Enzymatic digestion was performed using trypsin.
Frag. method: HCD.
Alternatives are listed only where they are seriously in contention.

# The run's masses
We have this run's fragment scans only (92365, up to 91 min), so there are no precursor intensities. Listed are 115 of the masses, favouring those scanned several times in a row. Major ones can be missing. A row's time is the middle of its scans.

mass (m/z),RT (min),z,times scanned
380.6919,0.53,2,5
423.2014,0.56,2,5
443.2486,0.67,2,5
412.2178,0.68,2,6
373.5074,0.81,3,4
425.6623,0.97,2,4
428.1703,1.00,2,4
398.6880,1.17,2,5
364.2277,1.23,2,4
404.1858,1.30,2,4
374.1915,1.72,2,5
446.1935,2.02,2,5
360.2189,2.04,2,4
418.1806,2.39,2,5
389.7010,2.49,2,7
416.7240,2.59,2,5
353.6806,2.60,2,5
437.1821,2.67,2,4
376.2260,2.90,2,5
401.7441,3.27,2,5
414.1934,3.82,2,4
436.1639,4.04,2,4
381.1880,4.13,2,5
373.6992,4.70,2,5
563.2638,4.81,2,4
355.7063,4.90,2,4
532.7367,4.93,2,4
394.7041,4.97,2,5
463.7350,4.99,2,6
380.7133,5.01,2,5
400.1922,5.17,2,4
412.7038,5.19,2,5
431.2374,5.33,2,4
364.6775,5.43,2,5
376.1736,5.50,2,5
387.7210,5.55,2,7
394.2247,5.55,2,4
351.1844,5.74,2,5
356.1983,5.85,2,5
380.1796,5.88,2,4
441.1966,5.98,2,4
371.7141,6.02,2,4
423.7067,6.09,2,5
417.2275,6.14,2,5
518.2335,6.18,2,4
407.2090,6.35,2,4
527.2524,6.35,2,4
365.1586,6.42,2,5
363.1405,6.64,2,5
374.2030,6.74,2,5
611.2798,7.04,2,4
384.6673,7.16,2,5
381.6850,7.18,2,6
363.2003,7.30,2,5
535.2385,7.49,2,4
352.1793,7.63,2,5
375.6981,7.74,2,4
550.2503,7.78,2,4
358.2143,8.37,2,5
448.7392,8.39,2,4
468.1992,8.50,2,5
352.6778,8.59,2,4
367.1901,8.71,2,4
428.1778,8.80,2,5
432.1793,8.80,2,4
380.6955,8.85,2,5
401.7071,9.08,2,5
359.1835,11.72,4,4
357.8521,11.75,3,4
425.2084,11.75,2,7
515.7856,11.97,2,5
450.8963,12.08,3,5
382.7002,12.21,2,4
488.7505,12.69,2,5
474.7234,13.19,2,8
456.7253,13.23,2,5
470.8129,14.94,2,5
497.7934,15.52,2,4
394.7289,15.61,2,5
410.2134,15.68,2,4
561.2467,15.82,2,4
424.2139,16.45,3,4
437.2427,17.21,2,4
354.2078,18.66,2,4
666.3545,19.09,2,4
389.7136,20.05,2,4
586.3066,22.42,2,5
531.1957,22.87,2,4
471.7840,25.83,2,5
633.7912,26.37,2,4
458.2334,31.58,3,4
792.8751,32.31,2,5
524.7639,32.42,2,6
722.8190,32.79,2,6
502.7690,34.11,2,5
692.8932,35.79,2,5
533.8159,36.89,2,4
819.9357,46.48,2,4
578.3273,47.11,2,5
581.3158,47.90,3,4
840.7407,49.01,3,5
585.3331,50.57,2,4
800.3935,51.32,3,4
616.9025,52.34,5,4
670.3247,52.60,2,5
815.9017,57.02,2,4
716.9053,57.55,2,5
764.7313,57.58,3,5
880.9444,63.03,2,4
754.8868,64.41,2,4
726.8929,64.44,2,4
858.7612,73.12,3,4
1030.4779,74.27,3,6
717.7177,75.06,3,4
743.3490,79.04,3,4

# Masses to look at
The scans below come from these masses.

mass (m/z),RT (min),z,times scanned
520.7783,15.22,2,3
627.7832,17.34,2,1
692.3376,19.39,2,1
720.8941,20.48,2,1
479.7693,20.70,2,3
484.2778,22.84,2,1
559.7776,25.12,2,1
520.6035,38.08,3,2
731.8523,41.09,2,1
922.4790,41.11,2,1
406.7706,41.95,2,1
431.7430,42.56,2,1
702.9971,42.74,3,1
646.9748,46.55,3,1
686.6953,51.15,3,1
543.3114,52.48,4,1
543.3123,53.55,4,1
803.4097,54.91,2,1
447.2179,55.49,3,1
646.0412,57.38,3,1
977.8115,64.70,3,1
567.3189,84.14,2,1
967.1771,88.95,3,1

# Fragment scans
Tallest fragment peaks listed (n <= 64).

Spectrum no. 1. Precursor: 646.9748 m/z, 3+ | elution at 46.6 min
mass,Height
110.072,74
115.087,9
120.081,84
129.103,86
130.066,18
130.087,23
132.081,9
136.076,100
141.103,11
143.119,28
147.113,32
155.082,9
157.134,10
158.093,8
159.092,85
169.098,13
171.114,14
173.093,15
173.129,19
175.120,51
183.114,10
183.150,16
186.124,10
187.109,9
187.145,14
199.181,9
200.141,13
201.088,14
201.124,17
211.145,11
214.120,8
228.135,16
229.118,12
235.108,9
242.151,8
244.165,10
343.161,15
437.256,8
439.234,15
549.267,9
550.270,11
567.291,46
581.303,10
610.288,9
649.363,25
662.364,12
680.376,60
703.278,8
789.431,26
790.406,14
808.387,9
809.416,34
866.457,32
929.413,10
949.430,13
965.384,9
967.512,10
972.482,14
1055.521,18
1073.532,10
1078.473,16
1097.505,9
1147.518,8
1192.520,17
Ion assignments: 175.12 is y1 | 808.39 is y6 | 1147.52 is y9 | 201.09 is b2 | 343.16 is b4 | 158.09 is y1-NH3 | 173.09 is a2 | 110.07 is imm H | 120.08 is imm F
First choice: AEAALQHAMAHLEDEFR (prob. 0.90)

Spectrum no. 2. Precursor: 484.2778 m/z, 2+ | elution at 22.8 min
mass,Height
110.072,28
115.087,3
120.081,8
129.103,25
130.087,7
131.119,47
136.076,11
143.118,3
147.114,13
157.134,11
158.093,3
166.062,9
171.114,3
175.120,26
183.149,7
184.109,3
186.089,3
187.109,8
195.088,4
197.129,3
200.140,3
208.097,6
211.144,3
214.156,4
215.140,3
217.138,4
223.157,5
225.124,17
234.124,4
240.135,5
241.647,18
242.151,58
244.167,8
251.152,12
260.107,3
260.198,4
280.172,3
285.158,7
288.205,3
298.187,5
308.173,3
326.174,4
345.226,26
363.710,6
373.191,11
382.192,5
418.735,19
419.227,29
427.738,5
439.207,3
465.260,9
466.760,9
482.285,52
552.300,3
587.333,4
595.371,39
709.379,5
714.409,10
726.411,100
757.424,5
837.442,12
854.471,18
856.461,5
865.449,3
Ion assignments: 175.12 is y1 | 288.21 is y2 | 345.23 is y3 | 482.29 is y4 | 241.65 is y4²⁺ | 595.37 is y5 | 298.19 is y5²⁺ | 726.41 is y6 | 363.71 is y6²⁺ | 854.47 is y7 | 427.74 is y7²⁺ | 242.15 is b2 | 373.19 is b3 | 158.09 is y1-NH3 | 465.26 is y4-NH3 | 709.38 is y6-NH3 | 837.44 is y7-NH3 | 419.23 is y7-NH3²⁺ | 225.12 is b2-NH3 | 214.16 is a2 | 143.12 is int GI-CO | 171.11 is int GI | 195.09 is int HG | 223.16 is int LH-CO | 251.15 is int LH | 260.11 is int QM | 308.17 is int LHG | 382.19 is int MLH | 110.07 is imm H
First choice: LQMLHGIR (prob. 0.99)

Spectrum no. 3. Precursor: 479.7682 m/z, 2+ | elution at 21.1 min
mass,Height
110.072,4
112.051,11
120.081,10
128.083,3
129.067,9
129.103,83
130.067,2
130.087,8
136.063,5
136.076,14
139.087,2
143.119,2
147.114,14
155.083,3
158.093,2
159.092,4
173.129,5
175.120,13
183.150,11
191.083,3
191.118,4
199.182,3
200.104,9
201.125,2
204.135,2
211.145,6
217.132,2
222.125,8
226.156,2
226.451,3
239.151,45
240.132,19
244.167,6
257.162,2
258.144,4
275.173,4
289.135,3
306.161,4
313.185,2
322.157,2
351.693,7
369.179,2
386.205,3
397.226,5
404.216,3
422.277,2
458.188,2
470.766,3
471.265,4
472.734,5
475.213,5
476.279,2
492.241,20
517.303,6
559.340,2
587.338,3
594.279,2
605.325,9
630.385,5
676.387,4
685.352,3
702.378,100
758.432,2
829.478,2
Ion assignments: 175.12 is y1 | 306.16 is y2 | 492.24 is y3 | 605.33 is y4 | 702.38 is y5 | 351.69 is y5²⁺ | 257.16 is b2 | 158.09 is y1-NH3 | 289.14 is y2-NH3 | 475.21 is y3-NH3 | 685.35 is y5-NH3 | 239.15 is b2-H2O | 240.13 is b2-NH3 | 470.77 is prec-H2O²⁺ | 183.15 is int PI-CO | 211.15 is int PI | 226.16 is int KP | 397.23 is int PIW | 159.09 is imm W
First choice: QKPIWMR (prob. 0.95)

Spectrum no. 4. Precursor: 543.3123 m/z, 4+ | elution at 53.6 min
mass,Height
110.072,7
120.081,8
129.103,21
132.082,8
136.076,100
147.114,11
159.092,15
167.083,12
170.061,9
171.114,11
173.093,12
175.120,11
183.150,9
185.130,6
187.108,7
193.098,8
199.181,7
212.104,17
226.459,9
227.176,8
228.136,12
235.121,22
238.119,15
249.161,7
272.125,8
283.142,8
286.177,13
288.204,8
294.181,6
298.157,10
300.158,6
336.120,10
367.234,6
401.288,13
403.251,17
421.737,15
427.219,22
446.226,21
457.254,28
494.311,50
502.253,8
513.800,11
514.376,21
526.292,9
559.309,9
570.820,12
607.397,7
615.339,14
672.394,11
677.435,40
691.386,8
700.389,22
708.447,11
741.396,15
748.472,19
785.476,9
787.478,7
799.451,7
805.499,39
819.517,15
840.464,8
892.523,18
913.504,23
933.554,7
Ion assignments: 175.12 is y1 | 288.20 is y2 | 401.29 is y3 | 514.38 is y4 | 677.44 is y5 | 748.47 is y6 | 819.52 is y7 | 933.55 is y8 | 228.14 is b2 | 502.25 is b4 | 615.34 is b5 | 421.74 is b8²⁺ | 913.50 is b9 | 457.25 is b9²⁺ | 513.80 is b10²⁺ | 570.82 is b11²⁺ | 283.14 is int PNA | 110.07 is imm H | 136.08 is imm Y
First choice: NLHHILGGALNPNAAYLIIR (prob. 0.50); else NLHHILGGAINPNAAYLIIR (prob. 0.50)
Likely also present: WKPLTDVVDGYSPTLPHLK/4 at m/z 542.29, with 147.11 is y1 | 494.31 is y4 | 607.40 is y5 | 708.45 is y6 | 741.40 is b6 | 805.50 is y7 | 840.46 is b7 | 892.52 is y8

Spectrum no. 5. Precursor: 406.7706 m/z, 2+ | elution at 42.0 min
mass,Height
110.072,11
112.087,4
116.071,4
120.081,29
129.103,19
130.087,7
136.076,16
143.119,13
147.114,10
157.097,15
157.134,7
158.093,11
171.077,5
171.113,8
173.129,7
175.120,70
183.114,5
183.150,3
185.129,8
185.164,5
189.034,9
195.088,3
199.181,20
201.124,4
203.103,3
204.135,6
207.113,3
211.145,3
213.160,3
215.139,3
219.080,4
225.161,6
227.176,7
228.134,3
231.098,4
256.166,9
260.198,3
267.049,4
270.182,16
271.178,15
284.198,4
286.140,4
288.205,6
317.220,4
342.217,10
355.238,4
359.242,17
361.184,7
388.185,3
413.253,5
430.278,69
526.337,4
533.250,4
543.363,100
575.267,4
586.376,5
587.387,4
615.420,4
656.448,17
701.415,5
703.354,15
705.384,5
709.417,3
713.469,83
Ion assignments: 175.12 is y1 | 288.21 is y2 | 359.24 is y3 | 430.28 is y4 | 543.36 is y5 | 656.45 is y6 | 713.47 is y7 | 157.10 is b2 | 270.18 is b3 | 158.09 is y1-NH3 | 271.18 is y2-NH3 | 342.22 is y3-NH3 | 413.25 is y4-NH3 | 526.34 is y5-NH3 | 129.10 is a2 | 143.12 is int GI-CO | 157.13 is int LA-CO | 171.11 is int GI | 185.13 is int LA | 199.18 is int IL-CO | 227.18 is int IL | 256.17 is int LAA | 284.20 is int GIL | 355.24 is int GILA | 112.09 is imm R-NH3
First choice: VGILAALR (prob. 0.98)

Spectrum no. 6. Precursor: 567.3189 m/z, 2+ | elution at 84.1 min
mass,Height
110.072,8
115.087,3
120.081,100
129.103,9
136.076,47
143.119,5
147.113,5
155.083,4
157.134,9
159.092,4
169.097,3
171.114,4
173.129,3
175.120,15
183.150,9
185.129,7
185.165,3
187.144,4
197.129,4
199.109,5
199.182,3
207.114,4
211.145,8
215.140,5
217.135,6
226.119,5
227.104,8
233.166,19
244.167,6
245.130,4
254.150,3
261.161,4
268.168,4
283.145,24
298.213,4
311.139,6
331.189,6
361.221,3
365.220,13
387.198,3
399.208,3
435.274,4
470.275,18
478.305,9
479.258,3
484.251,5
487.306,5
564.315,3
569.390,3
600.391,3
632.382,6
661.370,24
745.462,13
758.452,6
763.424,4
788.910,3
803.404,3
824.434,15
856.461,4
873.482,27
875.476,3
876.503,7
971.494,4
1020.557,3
Ion assignments: none made
First choice: none found

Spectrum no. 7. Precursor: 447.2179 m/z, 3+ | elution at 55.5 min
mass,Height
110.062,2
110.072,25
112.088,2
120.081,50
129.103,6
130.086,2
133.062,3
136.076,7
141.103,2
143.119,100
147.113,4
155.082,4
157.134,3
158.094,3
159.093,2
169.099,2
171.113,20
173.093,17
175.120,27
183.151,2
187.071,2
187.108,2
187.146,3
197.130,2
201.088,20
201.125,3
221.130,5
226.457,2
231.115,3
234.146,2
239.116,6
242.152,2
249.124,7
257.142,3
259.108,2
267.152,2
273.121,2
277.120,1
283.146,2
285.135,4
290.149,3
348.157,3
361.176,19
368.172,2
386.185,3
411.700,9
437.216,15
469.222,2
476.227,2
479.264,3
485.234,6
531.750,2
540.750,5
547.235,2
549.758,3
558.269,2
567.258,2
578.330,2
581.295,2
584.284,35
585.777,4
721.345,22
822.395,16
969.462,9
Ion assignments: 175.12 is y1 | 290.15 is y2 | 437.22 is y3 | 584.28 is y4 | 721.35 is y5 | 361.18 is y5²⁺ | 822.40 is y6 | 411.70 is y6²⁺ | 969.46 is y7 | 485.23 is y7²⁺ | 549.76 is y8²⁺ | 171.11 is b2 | 242.15 is b3 | 158.09 is y1-NH3 | 273.12 is y2-NH3 | 567.26 is y4-NH3 | 476.23 is y7-H2O²⁺ | 540.75 is y8-H2O²⁺ | 143.12 is a2 | 173.09 is int AE-CO | 201.09 is int AE | 221.13 is int FT-CO | 231.12 is int FT-H2O | 239.12 is int TH | 249.12 is int FT | 257.14 is int HF-CO | 259.11 is int EF-H2O | 277.12 is int EF | 285.14 is int HF | 348.16 is int AEF | 368.17 is int FTH-H2O | 386.19 is int FTH | 547.24 is int HFFD | 110.07 is imm H | 112.09 is imm R-NH3 | 120.08 is imm F
First choice: GLAEFTHFFDR (prob. 0.99)

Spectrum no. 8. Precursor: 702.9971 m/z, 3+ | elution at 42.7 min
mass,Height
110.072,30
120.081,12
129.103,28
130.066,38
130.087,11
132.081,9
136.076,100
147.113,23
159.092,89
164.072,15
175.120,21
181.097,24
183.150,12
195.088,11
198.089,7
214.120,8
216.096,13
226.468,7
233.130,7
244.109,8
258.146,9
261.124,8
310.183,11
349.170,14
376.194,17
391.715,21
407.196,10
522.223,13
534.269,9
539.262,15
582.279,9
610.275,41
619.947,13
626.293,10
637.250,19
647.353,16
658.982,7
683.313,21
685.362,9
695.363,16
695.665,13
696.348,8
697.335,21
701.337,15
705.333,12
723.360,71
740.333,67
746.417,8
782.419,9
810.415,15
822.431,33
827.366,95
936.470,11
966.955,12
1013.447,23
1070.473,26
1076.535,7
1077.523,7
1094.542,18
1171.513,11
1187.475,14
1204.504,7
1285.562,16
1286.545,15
Ion assignments: 175.12 is y1 | 376.19 is y4 | 539.26 is y5 | 626.29 is y6 | 683.31 is y7 | 740.33 is y8 | 827.37 is y9 | 1013.45 is y10 | 1070.47 is y11 | 1171.51 is y12 | 1285.56 is y13 | 195.09 is b2 | 610.28 is b6 | 723.36 is b7 | 822.43 is b8 | 936.47 is b9 | 1094.54 is b11 | 261.12 is y5-H2O²⁺ | 1076.54 is b11-H2O | 1077.52 is b11-NH3 | 582.28 is a6 | 695.36 is a7 | 214.12 is int VN | 244.11 is int GW | 110.07 is imm H | 136.08 is imm Y | 159.09 is imm W
First choice: HGATGWLVNTGWSGGSYGSGR (prob. 0.99)

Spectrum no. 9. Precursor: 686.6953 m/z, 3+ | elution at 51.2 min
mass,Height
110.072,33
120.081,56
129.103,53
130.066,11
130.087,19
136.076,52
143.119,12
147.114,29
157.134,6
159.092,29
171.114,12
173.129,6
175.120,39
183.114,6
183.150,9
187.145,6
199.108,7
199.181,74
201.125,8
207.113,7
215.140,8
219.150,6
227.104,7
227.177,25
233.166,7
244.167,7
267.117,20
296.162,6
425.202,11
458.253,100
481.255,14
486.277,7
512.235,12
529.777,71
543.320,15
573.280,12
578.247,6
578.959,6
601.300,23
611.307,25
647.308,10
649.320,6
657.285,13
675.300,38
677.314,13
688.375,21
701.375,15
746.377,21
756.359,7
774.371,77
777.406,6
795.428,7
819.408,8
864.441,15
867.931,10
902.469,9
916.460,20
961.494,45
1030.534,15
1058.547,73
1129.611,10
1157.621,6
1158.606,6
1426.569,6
Ion assignments: 175.12 is y1 | 458.25 is y3 | 573.28 is y4 | 701.38 is y5 | 864.44 is y6 | 961.49 is y7 | 481.26 is y7²⁺ | 1058.55 is y8 | 529.78 is y8²⁺ | 1157.62 is y9 | 819.41 is y13²⁺ | 867.93 is y14²⁺ | 578.96 is y14³⁺ | 916.46 is y15²⁺ | 611.31 is y15³⁺ | 227.18 is b2 | 199.18 is a2 | 171.11 is int PT-CO | 199.11 is int PT | 296.16 is int PPT | 425.20 is int PPTE | 486.28 is int PPYK | 512.24 is int PPTES | 578.25 is int PTESY | 601.30 is int PPYKD | 675.30 is int PPTESY | 677.31 is int PTESYV | 136.08 is imm Y | 159.09 is imm W
First choice: LLPPTESYVPPYKDPWR (prob. 0.99)

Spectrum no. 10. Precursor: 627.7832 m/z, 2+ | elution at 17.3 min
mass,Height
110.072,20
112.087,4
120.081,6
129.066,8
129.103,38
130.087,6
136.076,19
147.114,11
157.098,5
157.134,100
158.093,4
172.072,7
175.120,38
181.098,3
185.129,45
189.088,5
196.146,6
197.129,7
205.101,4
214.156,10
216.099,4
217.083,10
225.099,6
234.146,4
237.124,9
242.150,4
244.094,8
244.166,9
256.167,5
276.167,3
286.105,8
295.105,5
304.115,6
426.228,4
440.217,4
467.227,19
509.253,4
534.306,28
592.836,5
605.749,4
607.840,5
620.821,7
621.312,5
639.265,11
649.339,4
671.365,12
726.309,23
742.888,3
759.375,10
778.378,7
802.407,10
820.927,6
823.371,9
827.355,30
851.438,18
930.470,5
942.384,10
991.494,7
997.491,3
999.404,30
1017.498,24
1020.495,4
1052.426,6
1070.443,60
Ion assignments: 175.12 is y1 | 467.23 is y3 | 726.31 is y6 | 827.36 is y7 | 942.38 is y8 | 999.40 is y9 | 1070.44 is y10 | 185.13 is b2 | 256.17 is b3 | 158.09 is y1-NH3 | 1052.43 is y10-H2O | 157.13 is a2 | 129.07 is int AG | 189.09 is int TS | 217.08 is int DT | 242.15 is int IAG | 244.09 is int AGD | 286.11 is int DTS-H2O | 304.12 is int DTS | 112.09 is imm R-NH3 | 136.08 is imm Y
First choice: AIAGDTSGDYER (prob. 0.99)

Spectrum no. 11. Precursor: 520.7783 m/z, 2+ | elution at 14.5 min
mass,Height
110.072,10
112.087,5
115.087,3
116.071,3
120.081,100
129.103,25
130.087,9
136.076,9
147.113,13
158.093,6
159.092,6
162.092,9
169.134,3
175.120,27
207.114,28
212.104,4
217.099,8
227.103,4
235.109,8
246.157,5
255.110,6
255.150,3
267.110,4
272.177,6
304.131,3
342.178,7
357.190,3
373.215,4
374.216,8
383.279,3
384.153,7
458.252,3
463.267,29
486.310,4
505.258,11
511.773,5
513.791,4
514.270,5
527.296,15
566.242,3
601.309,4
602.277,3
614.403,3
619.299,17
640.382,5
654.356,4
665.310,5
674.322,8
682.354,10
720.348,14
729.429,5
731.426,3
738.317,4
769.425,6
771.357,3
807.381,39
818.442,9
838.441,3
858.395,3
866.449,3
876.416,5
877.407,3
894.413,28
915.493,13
Ion assignments: 175.12 is y1 | 527.30 is y5 | 640.38 is y6 | 769.43 is y7 | 463.27 is y8²⁺ | 514.27 is b4 | 682.35 is b6 | 866.45 is b8 | 158.09 is y1-NH3 | 342.18 is y3-NH3 | 207.11 is y4-NH3²⁺ | 255.15 is y5-H2O²⁺ | 255.11 is b2-NH3 | 384.15 is b3-NH3 | 838.44 is a8 | 511.77 is prec-H2O²⁺ | 112.09 is imm R-NH3
First choice: DRELPAPSR (prob. 0.99)
Likely also present: FSSTNMQAR/2 at m/z 521.24, with 235.11 is b2 | 246.16 is y2 | 374.22 is y3 | 505.26 is y4 | 619.30 is y5 | 720.35 is y6 | 807.38 is y7 | 894.41 is y8

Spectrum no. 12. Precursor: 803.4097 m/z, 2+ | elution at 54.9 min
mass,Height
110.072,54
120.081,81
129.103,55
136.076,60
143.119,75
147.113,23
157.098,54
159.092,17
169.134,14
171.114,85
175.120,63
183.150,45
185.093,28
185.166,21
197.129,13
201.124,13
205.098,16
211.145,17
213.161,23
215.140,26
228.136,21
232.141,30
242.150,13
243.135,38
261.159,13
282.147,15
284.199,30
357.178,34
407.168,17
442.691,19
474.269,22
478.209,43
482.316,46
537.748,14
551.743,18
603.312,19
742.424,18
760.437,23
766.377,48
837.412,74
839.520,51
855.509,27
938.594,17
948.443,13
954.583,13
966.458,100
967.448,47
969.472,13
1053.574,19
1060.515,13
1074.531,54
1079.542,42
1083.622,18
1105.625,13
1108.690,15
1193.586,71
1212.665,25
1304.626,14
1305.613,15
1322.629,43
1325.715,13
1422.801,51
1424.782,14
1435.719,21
Ion assignments: 175.12 is y1 | 232.14 is y2 | 474.27 is y4 | 603.31 is y5 | 766.38 is y6 | 837.41 is y7 | 966.46 is y8 | 1079.54 is y9 | 1193.59 is y10 | 1322.63 is y11 | 1435.72 is y12 | 171.11 is b2 | 284.20 is b3 | 948.44 is y8-H2O | 1304.63 is y11-H2O | 1305.61 is y11-NH3 | 143.12 is a2 | 185.17 is int VI-CO | 213.16 is int VI | 215.14 is int IE-CO | 228.14 is int NL | 243.14 is int IE | 357.18 is int IEN | 136.08 is imm Y
First choice: AVIENLEAYELEGR (prob. 0.50); else AVLENLEAYELEGR (prob. 0.50)

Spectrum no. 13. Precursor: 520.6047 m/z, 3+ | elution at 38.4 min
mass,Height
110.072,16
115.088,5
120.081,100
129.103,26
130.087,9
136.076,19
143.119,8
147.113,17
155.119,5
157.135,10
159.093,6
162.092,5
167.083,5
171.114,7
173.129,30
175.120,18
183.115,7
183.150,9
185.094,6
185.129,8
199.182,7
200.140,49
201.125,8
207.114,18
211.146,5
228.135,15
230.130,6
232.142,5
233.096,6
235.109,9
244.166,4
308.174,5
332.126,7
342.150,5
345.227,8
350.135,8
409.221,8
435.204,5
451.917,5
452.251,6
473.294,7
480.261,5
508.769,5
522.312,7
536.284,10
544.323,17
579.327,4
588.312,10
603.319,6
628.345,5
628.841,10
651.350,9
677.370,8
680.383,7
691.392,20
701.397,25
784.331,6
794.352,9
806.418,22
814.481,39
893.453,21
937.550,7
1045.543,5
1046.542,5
Ion assignments: 175.12 is y1 | 480.26 is y4 | 579.33 is y5 | 680.38 is y6 | 409.22 is y7²⁺ | 508.77 is y10²⁺ | 342.15 is b3-H2O | 233.10 is a2 | 110.07 is imm H | 120.08 is imm F
First choice: EMVALAGAHTVGFTR (prob. 0.90)
Likely also present: FSDFAQLGR/2 at m/z 520.76, with 232.14 is y2 | 235.11 is b2 | 345.23 is y3 | 350.14 is b3 | 544.32 is y5 | 691.39 is y6 | 806.42 is y7 | 893.45 is y8

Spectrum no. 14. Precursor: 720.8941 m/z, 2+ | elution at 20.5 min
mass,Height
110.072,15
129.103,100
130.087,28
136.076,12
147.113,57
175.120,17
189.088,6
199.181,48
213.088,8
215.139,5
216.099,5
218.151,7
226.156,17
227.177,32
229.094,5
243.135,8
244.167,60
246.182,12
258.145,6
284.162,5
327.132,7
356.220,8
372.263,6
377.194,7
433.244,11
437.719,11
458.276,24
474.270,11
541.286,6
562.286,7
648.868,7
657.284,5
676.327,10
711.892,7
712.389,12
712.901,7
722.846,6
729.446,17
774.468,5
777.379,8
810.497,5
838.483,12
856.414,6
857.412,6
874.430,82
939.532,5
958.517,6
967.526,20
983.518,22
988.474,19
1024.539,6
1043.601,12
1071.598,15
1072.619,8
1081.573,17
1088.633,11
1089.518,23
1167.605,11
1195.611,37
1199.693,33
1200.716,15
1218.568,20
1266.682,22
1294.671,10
Ion assignments: 147.11 is y1 | 246.18 is y2 | 474.27 is y5 | 983.52 is y10 | 189.09 is b2 | 458.28 is b4 | 838.48 is b8 | 967.53 is b9 | 1024.54 is b10 | 1081.57 is b11 | 541.29 is b11²⁺ | 1195.61 is b12 | 1294.67 is b13 | 129.10 is y1-H2O | 130.09 is y1-NH3 | 284.16 is b3-H2O | 939.53 is a9 | 1266.68 is a13 | 711.89 is prec-H2O²⁺ | 712.39 is prec-NH3²⁺ | 229.09 is int GGN
First choice: STLRPPSVEGGNVK (prob. 0.99)

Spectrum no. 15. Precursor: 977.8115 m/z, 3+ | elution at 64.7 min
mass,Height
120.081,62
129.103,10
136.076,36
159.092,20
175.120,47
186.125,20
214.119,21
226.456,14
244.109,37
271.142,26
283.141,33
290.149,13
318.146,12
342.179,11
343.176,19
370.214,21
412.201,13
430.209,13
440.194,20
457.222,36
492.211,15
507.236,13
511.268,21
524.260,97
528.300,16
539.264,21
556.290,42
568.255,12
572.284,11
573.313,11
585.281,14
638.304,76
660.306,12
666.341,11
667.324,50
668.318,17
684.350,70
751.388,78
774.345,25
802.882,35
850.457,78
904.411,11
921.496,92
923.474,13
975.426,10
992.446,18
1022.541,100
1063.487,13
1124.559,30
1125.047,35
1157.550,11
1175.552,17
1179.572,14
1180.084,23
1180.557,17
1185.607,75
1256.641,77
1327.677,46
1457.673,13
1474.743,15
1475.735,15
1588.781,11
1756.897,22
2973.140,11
Ion assignments: 175.12 is y1 | 290.15 is y2 | 524.26 is y4 | 638.30 is y5 | 751.39 is y6 | 850.46 is y7 | 921.50 is y8 | 1022.54 is y9 | 1185.61 is y10 | 1256.64 is y11 | 1327.68 is y12 | 1474.74 is y13 | 1588.78 is y14 | 1756.90 is y16 | 1124.56 is y21²⁺ | 244.11 is b2 | 343.18 is b3 | 457.22 is b4 | 556.29 is b5 | 684.35 is b6 | 1175.55 is b11 | 507.24 is y4-NH3 | 1179.57 is y22-H2O²⁺ | 440.19 is b4-NH3 | 539.26 is b5-NH3 | 666.34 is b6-H2O | 667.32 is b6-NH3 | 1157.55 is b11-H2O | 186.13 is int VN-CO | 214.12 is int VN | 271.14 is int GVN | 283.14 is int PAN | 342.18 is int NVQ | 430.21 is int PANF | 492.21 is int PYSGS | 572.28 is int PANFAA | 120.08 is imm F | 136.08 is imm Y | 159.09 is imm W | 1180.08 is y22-H2O²⁺ isotope | 1475.74 is y13 isotope
First choice: WGVNVQPYSGSPANFAAYTAVLNPHDR (prob. 0.99)

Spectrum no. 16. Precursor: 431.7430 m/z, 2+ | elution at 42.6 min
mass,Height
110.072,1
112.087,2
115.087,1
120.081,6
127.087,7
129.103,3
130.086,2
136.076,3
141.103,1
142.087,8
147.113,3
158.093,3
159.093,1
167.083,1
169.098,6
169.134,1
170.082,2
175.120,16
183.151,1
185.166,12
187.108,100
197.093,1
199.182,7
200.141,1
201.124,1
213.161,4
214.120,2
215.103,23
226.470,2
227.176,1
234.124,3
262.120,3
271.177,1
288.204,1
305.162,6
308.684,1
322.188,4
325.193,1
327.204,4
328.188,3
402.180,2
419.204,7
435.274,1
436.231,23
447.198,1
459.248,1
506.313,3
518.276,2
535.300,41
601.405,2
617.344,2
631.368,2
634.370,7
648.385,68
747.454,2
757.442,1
Ion assignments: 175.12 is y1 | 322.19 is y2 | 436.23 is y3 | 535.30 is y4 | 648.39 is y5 | 747.45 is y6 | 215.10 is b2 | 328.19 is b3 | 158.09 is y1-NH3 | 305.16 is y2-NH3 | 419.20 is y3-NH3 | 518.28 is y4-NH3 | 197.09 is b2-H2O | 187.11 is a2 | 185.17 is int VL-CO | 213.16 is int VL | 214.12 is int VN | 234.12 is int NF-CO | 262.12 is int NF | 327.20 is int LVN | 112.09 is imm R-NH3 | 120.08 is imm F
First choice: DVLVNFR (prob. 0.95)

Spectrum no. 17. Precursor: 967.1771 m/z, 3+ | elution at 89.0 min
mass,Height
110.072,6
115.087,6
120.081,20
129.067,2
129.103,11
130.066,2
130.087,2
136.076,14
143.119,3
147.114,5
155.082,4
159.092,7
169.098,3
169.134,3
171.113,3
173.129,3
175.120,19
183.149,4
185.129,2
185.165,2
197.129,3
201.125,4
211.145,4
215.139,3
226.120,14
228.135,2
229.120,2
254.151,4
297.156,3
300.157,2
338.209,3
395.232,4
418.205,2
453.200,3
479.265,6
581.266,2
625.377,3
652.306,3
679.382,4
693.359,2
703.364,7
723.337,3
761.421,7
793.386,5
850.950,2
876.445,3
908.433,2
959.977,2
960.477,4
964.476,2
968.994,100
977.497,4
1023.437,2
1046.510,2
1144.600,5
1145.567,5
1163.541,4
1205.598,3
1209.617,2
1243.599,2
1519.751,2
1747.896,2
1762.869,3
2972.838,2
Ion assignments: 147.11 is y1 | 964.48 is y8 | 1205.60 is y10 | 1747.90 is y15 | 338.21 is b3 | 395.23 is b4 | 129.10 is y1-H2O | 130.09 is y1-NH3 | 197.13 is a2 | 120.08 is imm F | 136.08 is imm Y
First choice: (pyro)-QLLGISSVEEIPAQFVLQQYDNPLSK (prob. 0.60)

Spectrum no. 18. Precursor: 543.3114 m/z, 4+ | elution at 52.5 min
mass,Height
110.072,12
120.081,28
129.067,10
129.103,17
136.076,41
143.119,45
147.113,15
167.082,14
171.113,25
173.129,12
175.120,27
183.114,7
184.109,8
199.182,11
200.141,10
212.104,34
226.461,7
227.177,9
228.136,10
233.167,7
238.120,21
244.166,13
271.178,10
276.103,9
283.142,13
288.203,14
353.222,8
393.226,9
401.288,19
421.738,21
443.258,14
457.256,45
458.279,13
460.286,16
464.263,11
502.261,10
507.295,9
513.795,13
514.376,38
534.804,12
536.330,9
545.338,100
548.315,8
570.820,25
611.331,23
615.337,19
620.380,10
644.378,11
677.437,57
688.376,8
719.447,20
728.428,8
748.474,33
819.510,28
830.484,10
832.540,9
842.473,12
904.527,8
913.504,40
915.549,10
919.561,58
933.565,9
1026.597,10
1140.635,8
Ion assignments: 175.12 is y1 | 288.20 is y2 | 401.29 is y3 | 514.38 is y4 | 677.44 is y5 | 748.47 is y6 | 819.51 is y7 | 933.57 is y8 | 228.14 is b2 | 502.26 is b4 | 615.34 is b5 | 728.43 is b6 | 393.23 is b7²⁺ | 842.47 is b8 | 421.74 is b8²⁺ | 913.50 is b9 | 457.26 is b9²⁺ | 1026.60 is b10 | 513.80 is b10²⁺ | 1140.64 is b11 | 570.82 is b11²⁺ | 271.18 is y2-NH3 | 507.30 is y9-NH3²⁺ | 200.14 is a2 | 129.07 is int GA | 143.12 is int LG-CO | 171.11 is int LG | 184.11 is int NP-CO | 199.18 is int IL-CO | 212.10 is int NP | 227.18 is int IL | 283.14 is int PNA | 110.07 is imm H | 136.08 is imm Y
First choice: NLHHILGGALNPNAAYLIIR (prob. 0.50); else NLHHILGGAINPNAAYLIIR (prob. 0.50)

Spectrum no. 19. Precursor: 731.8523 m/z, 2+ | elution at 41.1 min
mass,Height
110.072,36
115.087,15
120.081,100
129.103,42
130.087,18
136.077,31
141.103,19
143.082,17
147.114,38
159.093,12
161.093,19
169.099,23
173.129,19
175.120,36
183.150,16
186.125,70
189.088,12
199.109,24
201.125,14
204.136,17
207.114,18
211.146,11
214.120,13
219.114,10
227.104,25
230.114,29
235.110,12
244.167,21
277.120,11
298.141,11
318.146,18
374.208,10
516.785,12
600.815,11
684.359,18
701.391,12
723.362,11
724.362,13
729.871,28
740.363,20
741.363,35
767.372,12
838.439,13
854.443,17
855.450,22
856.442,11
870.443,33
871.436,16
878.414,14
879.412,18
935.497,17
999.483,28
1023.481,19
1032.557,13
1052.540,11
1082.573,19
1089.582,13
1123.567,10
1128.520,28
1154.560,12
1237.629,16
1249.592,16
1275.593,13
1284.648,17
Ion assignments: 147.11 is y1 | 204.14 is y2 | 767.37 is y6 | 1249.59 is y11 | 214.12 is b2 | 129.10 is y1-H2O | 130.09 is y1-NH3 | 186.13 is a2 | 136.08 is imm Y | 159.09 is imm W
First choice: NVPEANAYWDVGK (prob. 0.90)

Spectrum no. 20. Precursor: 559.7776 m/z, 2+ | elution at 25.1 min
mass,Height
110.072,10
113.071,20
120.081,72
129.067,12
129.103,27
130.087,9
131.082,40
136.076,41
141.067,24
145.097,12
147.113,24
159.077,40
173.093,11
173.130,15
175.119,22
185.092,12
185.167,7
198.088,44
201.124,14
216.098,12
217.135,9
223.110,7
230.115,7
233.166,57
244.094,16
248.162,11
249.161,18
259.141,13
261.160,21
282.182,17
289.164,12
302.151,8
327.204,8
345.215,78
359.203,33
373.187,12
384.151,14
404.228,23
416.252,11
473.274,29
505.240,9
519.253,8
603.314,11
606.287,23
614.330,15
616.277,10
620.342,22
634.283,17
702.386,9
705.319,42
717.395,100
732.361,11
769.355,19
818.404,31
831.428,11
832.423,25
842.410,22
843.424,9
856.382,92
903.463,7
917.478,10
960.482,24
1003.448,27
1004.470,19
Ion assignments: 147.11 is y1 | 248.16 is y2 | 345.22 is y3 | 416.25 is y4 | 473.27 is y5 | 620.34 is y6 | 717.40 is y7 | 359.20 is y7²⁺ | 832.42 is y8 | 903.46 is y9 | 960.48 is y10 | 159.08 is b2 | 216.10 is b3 | 129.10 is y1-H2O | 130.09 is y1-NH3 | 327.20 is y3-H2O | 603.31 is y6-NH3 | 141.07 is b2-H2O | 198.09 is b3-H2O | 384.15 is b5-H2O | 131.08 is a2 | 129.07 is int GA | 230.12 is int TGA | 244.09 is int GAD | 302.15 is int PFG | 373.19 is int PFGA | 120.08 is imm F
First choice: GTGADPFGAPTK (prob. 0.99)
Likely also present: LSVLAESNER/2 at m/z 559.30, with 175.12 is y1 | 201.12 is b2 | 505.24 is y4 | 634.28 is y5 | 705.32 is y6 | 818.40 is y7 | 917.48 is y8

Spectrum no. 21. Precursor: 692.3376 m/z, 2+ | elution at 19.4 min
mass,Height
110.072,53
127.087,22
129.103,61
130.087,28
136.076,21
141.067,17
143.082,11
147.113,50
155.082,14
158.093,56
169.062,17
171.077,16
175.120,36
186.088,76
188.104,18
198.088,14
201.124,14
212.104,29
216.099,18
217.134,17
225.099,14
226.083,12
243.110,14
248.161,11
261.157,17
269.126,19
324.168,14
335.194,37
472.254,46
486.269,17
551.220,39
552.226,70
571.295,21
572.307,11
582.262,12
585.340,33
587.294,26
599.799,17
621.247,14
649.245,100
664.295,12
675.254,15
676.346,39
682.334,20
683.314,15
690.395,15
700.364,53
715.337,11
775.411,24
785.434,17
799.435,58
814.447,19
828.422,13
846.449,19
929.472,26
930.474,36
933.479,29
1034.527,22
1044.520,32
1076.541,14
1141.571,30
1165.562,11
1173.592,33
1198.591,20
Ion assignments: 147.11 is y1 | 248.16 is y2 | 335.19 is y3 | 472.25 is y4 | 585.34 is y5 | 700.36 is y6 | 799.44 is y7 | 930.47 is y8 | 1044.52 is y9 | 1141.57 is y10 | 571.30 is y10²⁺ | 1198.59 is y11 | 599.80 is y11²⁺ | 186.09 is b2 | 243.11 is b3 | 129.10 is y1-H2O | 130.09 is y1-NH3 | 169.06 is b2-NH3 | 225.10 is b3-H2O | 226.08 is b3-NH3 | 158.09 is a2 | 127.09 is int GP-CO | 155.08 is int GP | 212.10 is int PN | 269.13 is int GPN | 110.07 is imm H
First choice: NAGPNMVDIHSTK (prob. 0.99)

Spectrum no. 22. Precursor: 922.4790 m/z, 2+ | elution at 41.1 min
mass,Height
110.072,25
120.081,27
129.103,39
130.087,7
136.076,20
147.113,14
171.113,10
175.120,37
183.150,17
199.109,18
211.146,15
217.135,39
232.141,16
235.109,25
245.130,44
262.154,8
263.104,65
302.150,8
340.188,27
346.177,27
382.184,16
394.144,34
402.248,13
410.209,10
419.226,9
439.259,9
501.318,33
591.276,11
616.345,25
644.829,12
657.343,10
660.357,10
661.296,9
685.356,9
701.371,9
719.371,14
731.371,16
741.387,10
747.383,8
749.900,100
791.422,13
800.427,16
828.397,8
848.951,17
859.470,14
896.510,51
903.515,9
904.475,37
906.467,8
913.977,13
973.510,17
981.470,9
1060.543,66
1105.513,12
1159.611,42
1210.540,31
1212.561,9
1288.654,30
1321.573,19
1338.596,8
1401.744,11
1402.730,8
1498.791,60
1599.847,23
Ion assignments: 175.12 is y1 | 232.14 is y2 | 402.25 is y4 | 501.32 is y5 | 616.35 is y6 | 731.37 is y7 | 859.47 is y8 | 973.51 is y9 | 1060.54 is y10 | 1159.61 is y11 | 1288.65 is y12 | 644.83 is y12²⁺ | 1401.74 is y13 | 701.37 is y13²⁺ | 1498.79 is y14 | 749.90 is y14²⁺ | 1599.85 is y15 | 800.43 is y15²⁺ | 848.95 is y16²⁺ | 245.13 is b2 | 346.18 is b3 | 685.36 is b6 | 741.39 is y14-NH3²⁺ | 791.42 is y15-H2O²⁺ | 217.14 is a2 | 913.98 is prec-NH3²⁺ | 171.11 is int VA | 183.15 is int PL-CO | 199.11 is int PT | 211.15 is int PL | 340.19 is int PLE | 439.26 is int PLEV | 120.08 is imm F
First choice: FPTPLEVSNKDDVAVGR (prob. 0.99)

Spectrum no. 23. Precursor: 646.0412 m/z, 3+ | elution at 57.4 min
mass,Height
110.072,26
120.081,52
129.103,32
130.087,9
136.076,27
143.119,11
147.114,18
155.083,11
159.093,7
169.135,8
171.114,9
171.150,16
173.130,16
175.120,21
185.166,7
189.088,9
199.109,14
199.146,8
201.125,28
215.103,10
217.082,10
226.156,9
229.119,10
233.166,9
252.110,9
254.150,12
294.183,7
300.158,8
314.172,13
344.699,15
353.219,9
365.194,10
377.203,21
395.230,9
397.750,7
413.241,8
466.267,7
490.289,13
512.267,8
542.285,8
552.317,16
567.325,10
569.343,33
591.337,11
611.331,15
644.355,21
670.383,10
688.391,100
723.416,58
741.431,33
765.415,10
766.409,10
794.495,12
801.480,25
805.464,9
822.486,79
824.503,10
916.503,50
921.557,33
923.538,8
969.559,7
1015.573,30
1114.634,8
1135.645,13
Ion assignments: 147.11 is y1 | 377.20 is y3 | 490.29 is y4 | 591.34 is y5 | 688.39 is y6 | 344.70 is y6²⁺ | 801.48 is y7 | 916.50 is y8 | 1015.57 is y9 | 1114.63 is y10 | 569.34 is b5 | 723.42 is b7 | 822.49 is b8 | 921.56 is b9 | 1135.65 is b11 | 129.10 is y1-H2O | 130.09 is y1-NH3 | 670.38 is y6-H2O | 552.32 is b5-NH3 | 805.46 is b8-NH3 | 794.50 is a8 | 155.08 is int PG | 171.11 is int PT-CO | 171.15 is int VV-CO | 199.11 is int PT | 199.15 is int VV | 201.13 is int DL-CO | 215.10 is int VD | 229.12 is int DL | 254.15 is int PGV | 314.17 is int VVD | 353.22 is int PGVV | 413.24 is int VVVD | 542.29 is int PTLTE
First choice: KNVNLPGVVVDLPTLTEK (prob. 0.99)

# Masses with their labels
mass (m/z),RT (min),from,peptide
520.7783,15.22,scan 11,DRELPAPSR
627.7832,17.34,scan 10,AIAGDTSGDYER
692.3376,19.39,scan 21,NAGPNMVDIHSTK
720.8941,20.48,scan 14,STLRPPSVEGGNVK
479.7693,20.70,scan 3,QKPIWMR
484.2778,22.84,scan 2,LQMLHGIR
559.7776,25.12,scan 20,GTGADPFGAPTK
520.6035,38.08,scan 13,EMVALAGAHTVGFTR
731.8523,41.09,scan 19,NVPEANAYWDVGK
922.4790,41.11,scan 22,FPTPLEVSNKDDVAVGR
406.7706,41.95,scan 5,VGILAALR
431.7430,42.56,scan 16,DVLVNFR
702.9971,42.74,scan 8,HGATGWLVNTGWSGGSYGSGR
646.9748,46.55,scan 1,AEAALQHAMAHLEDEFR
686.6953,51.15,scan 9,LLPPTESYVPPYKDPWR
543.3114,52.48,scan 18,NLHHILGGALNPNAAYLIIR (I or L uncertain)
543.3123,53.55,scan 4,NLHHILGGALNPNAAYLIIR (I or L uncertain)
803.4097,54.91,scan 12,AVIENLEAYELEGR (I or L uncertain)
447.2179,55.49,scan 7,GLAEFTHFFDR
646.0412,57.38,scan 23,KNVNLPGVVVDLPTLTEK
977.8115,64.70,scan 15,WGVNVQPYSGSPANFAAYTAVLNPHDR
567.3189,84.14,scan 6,unlabelled
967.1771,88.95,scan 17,(pyro)-QLLGISSVEEIPAQFVLQQYDNPLSK (uncertain)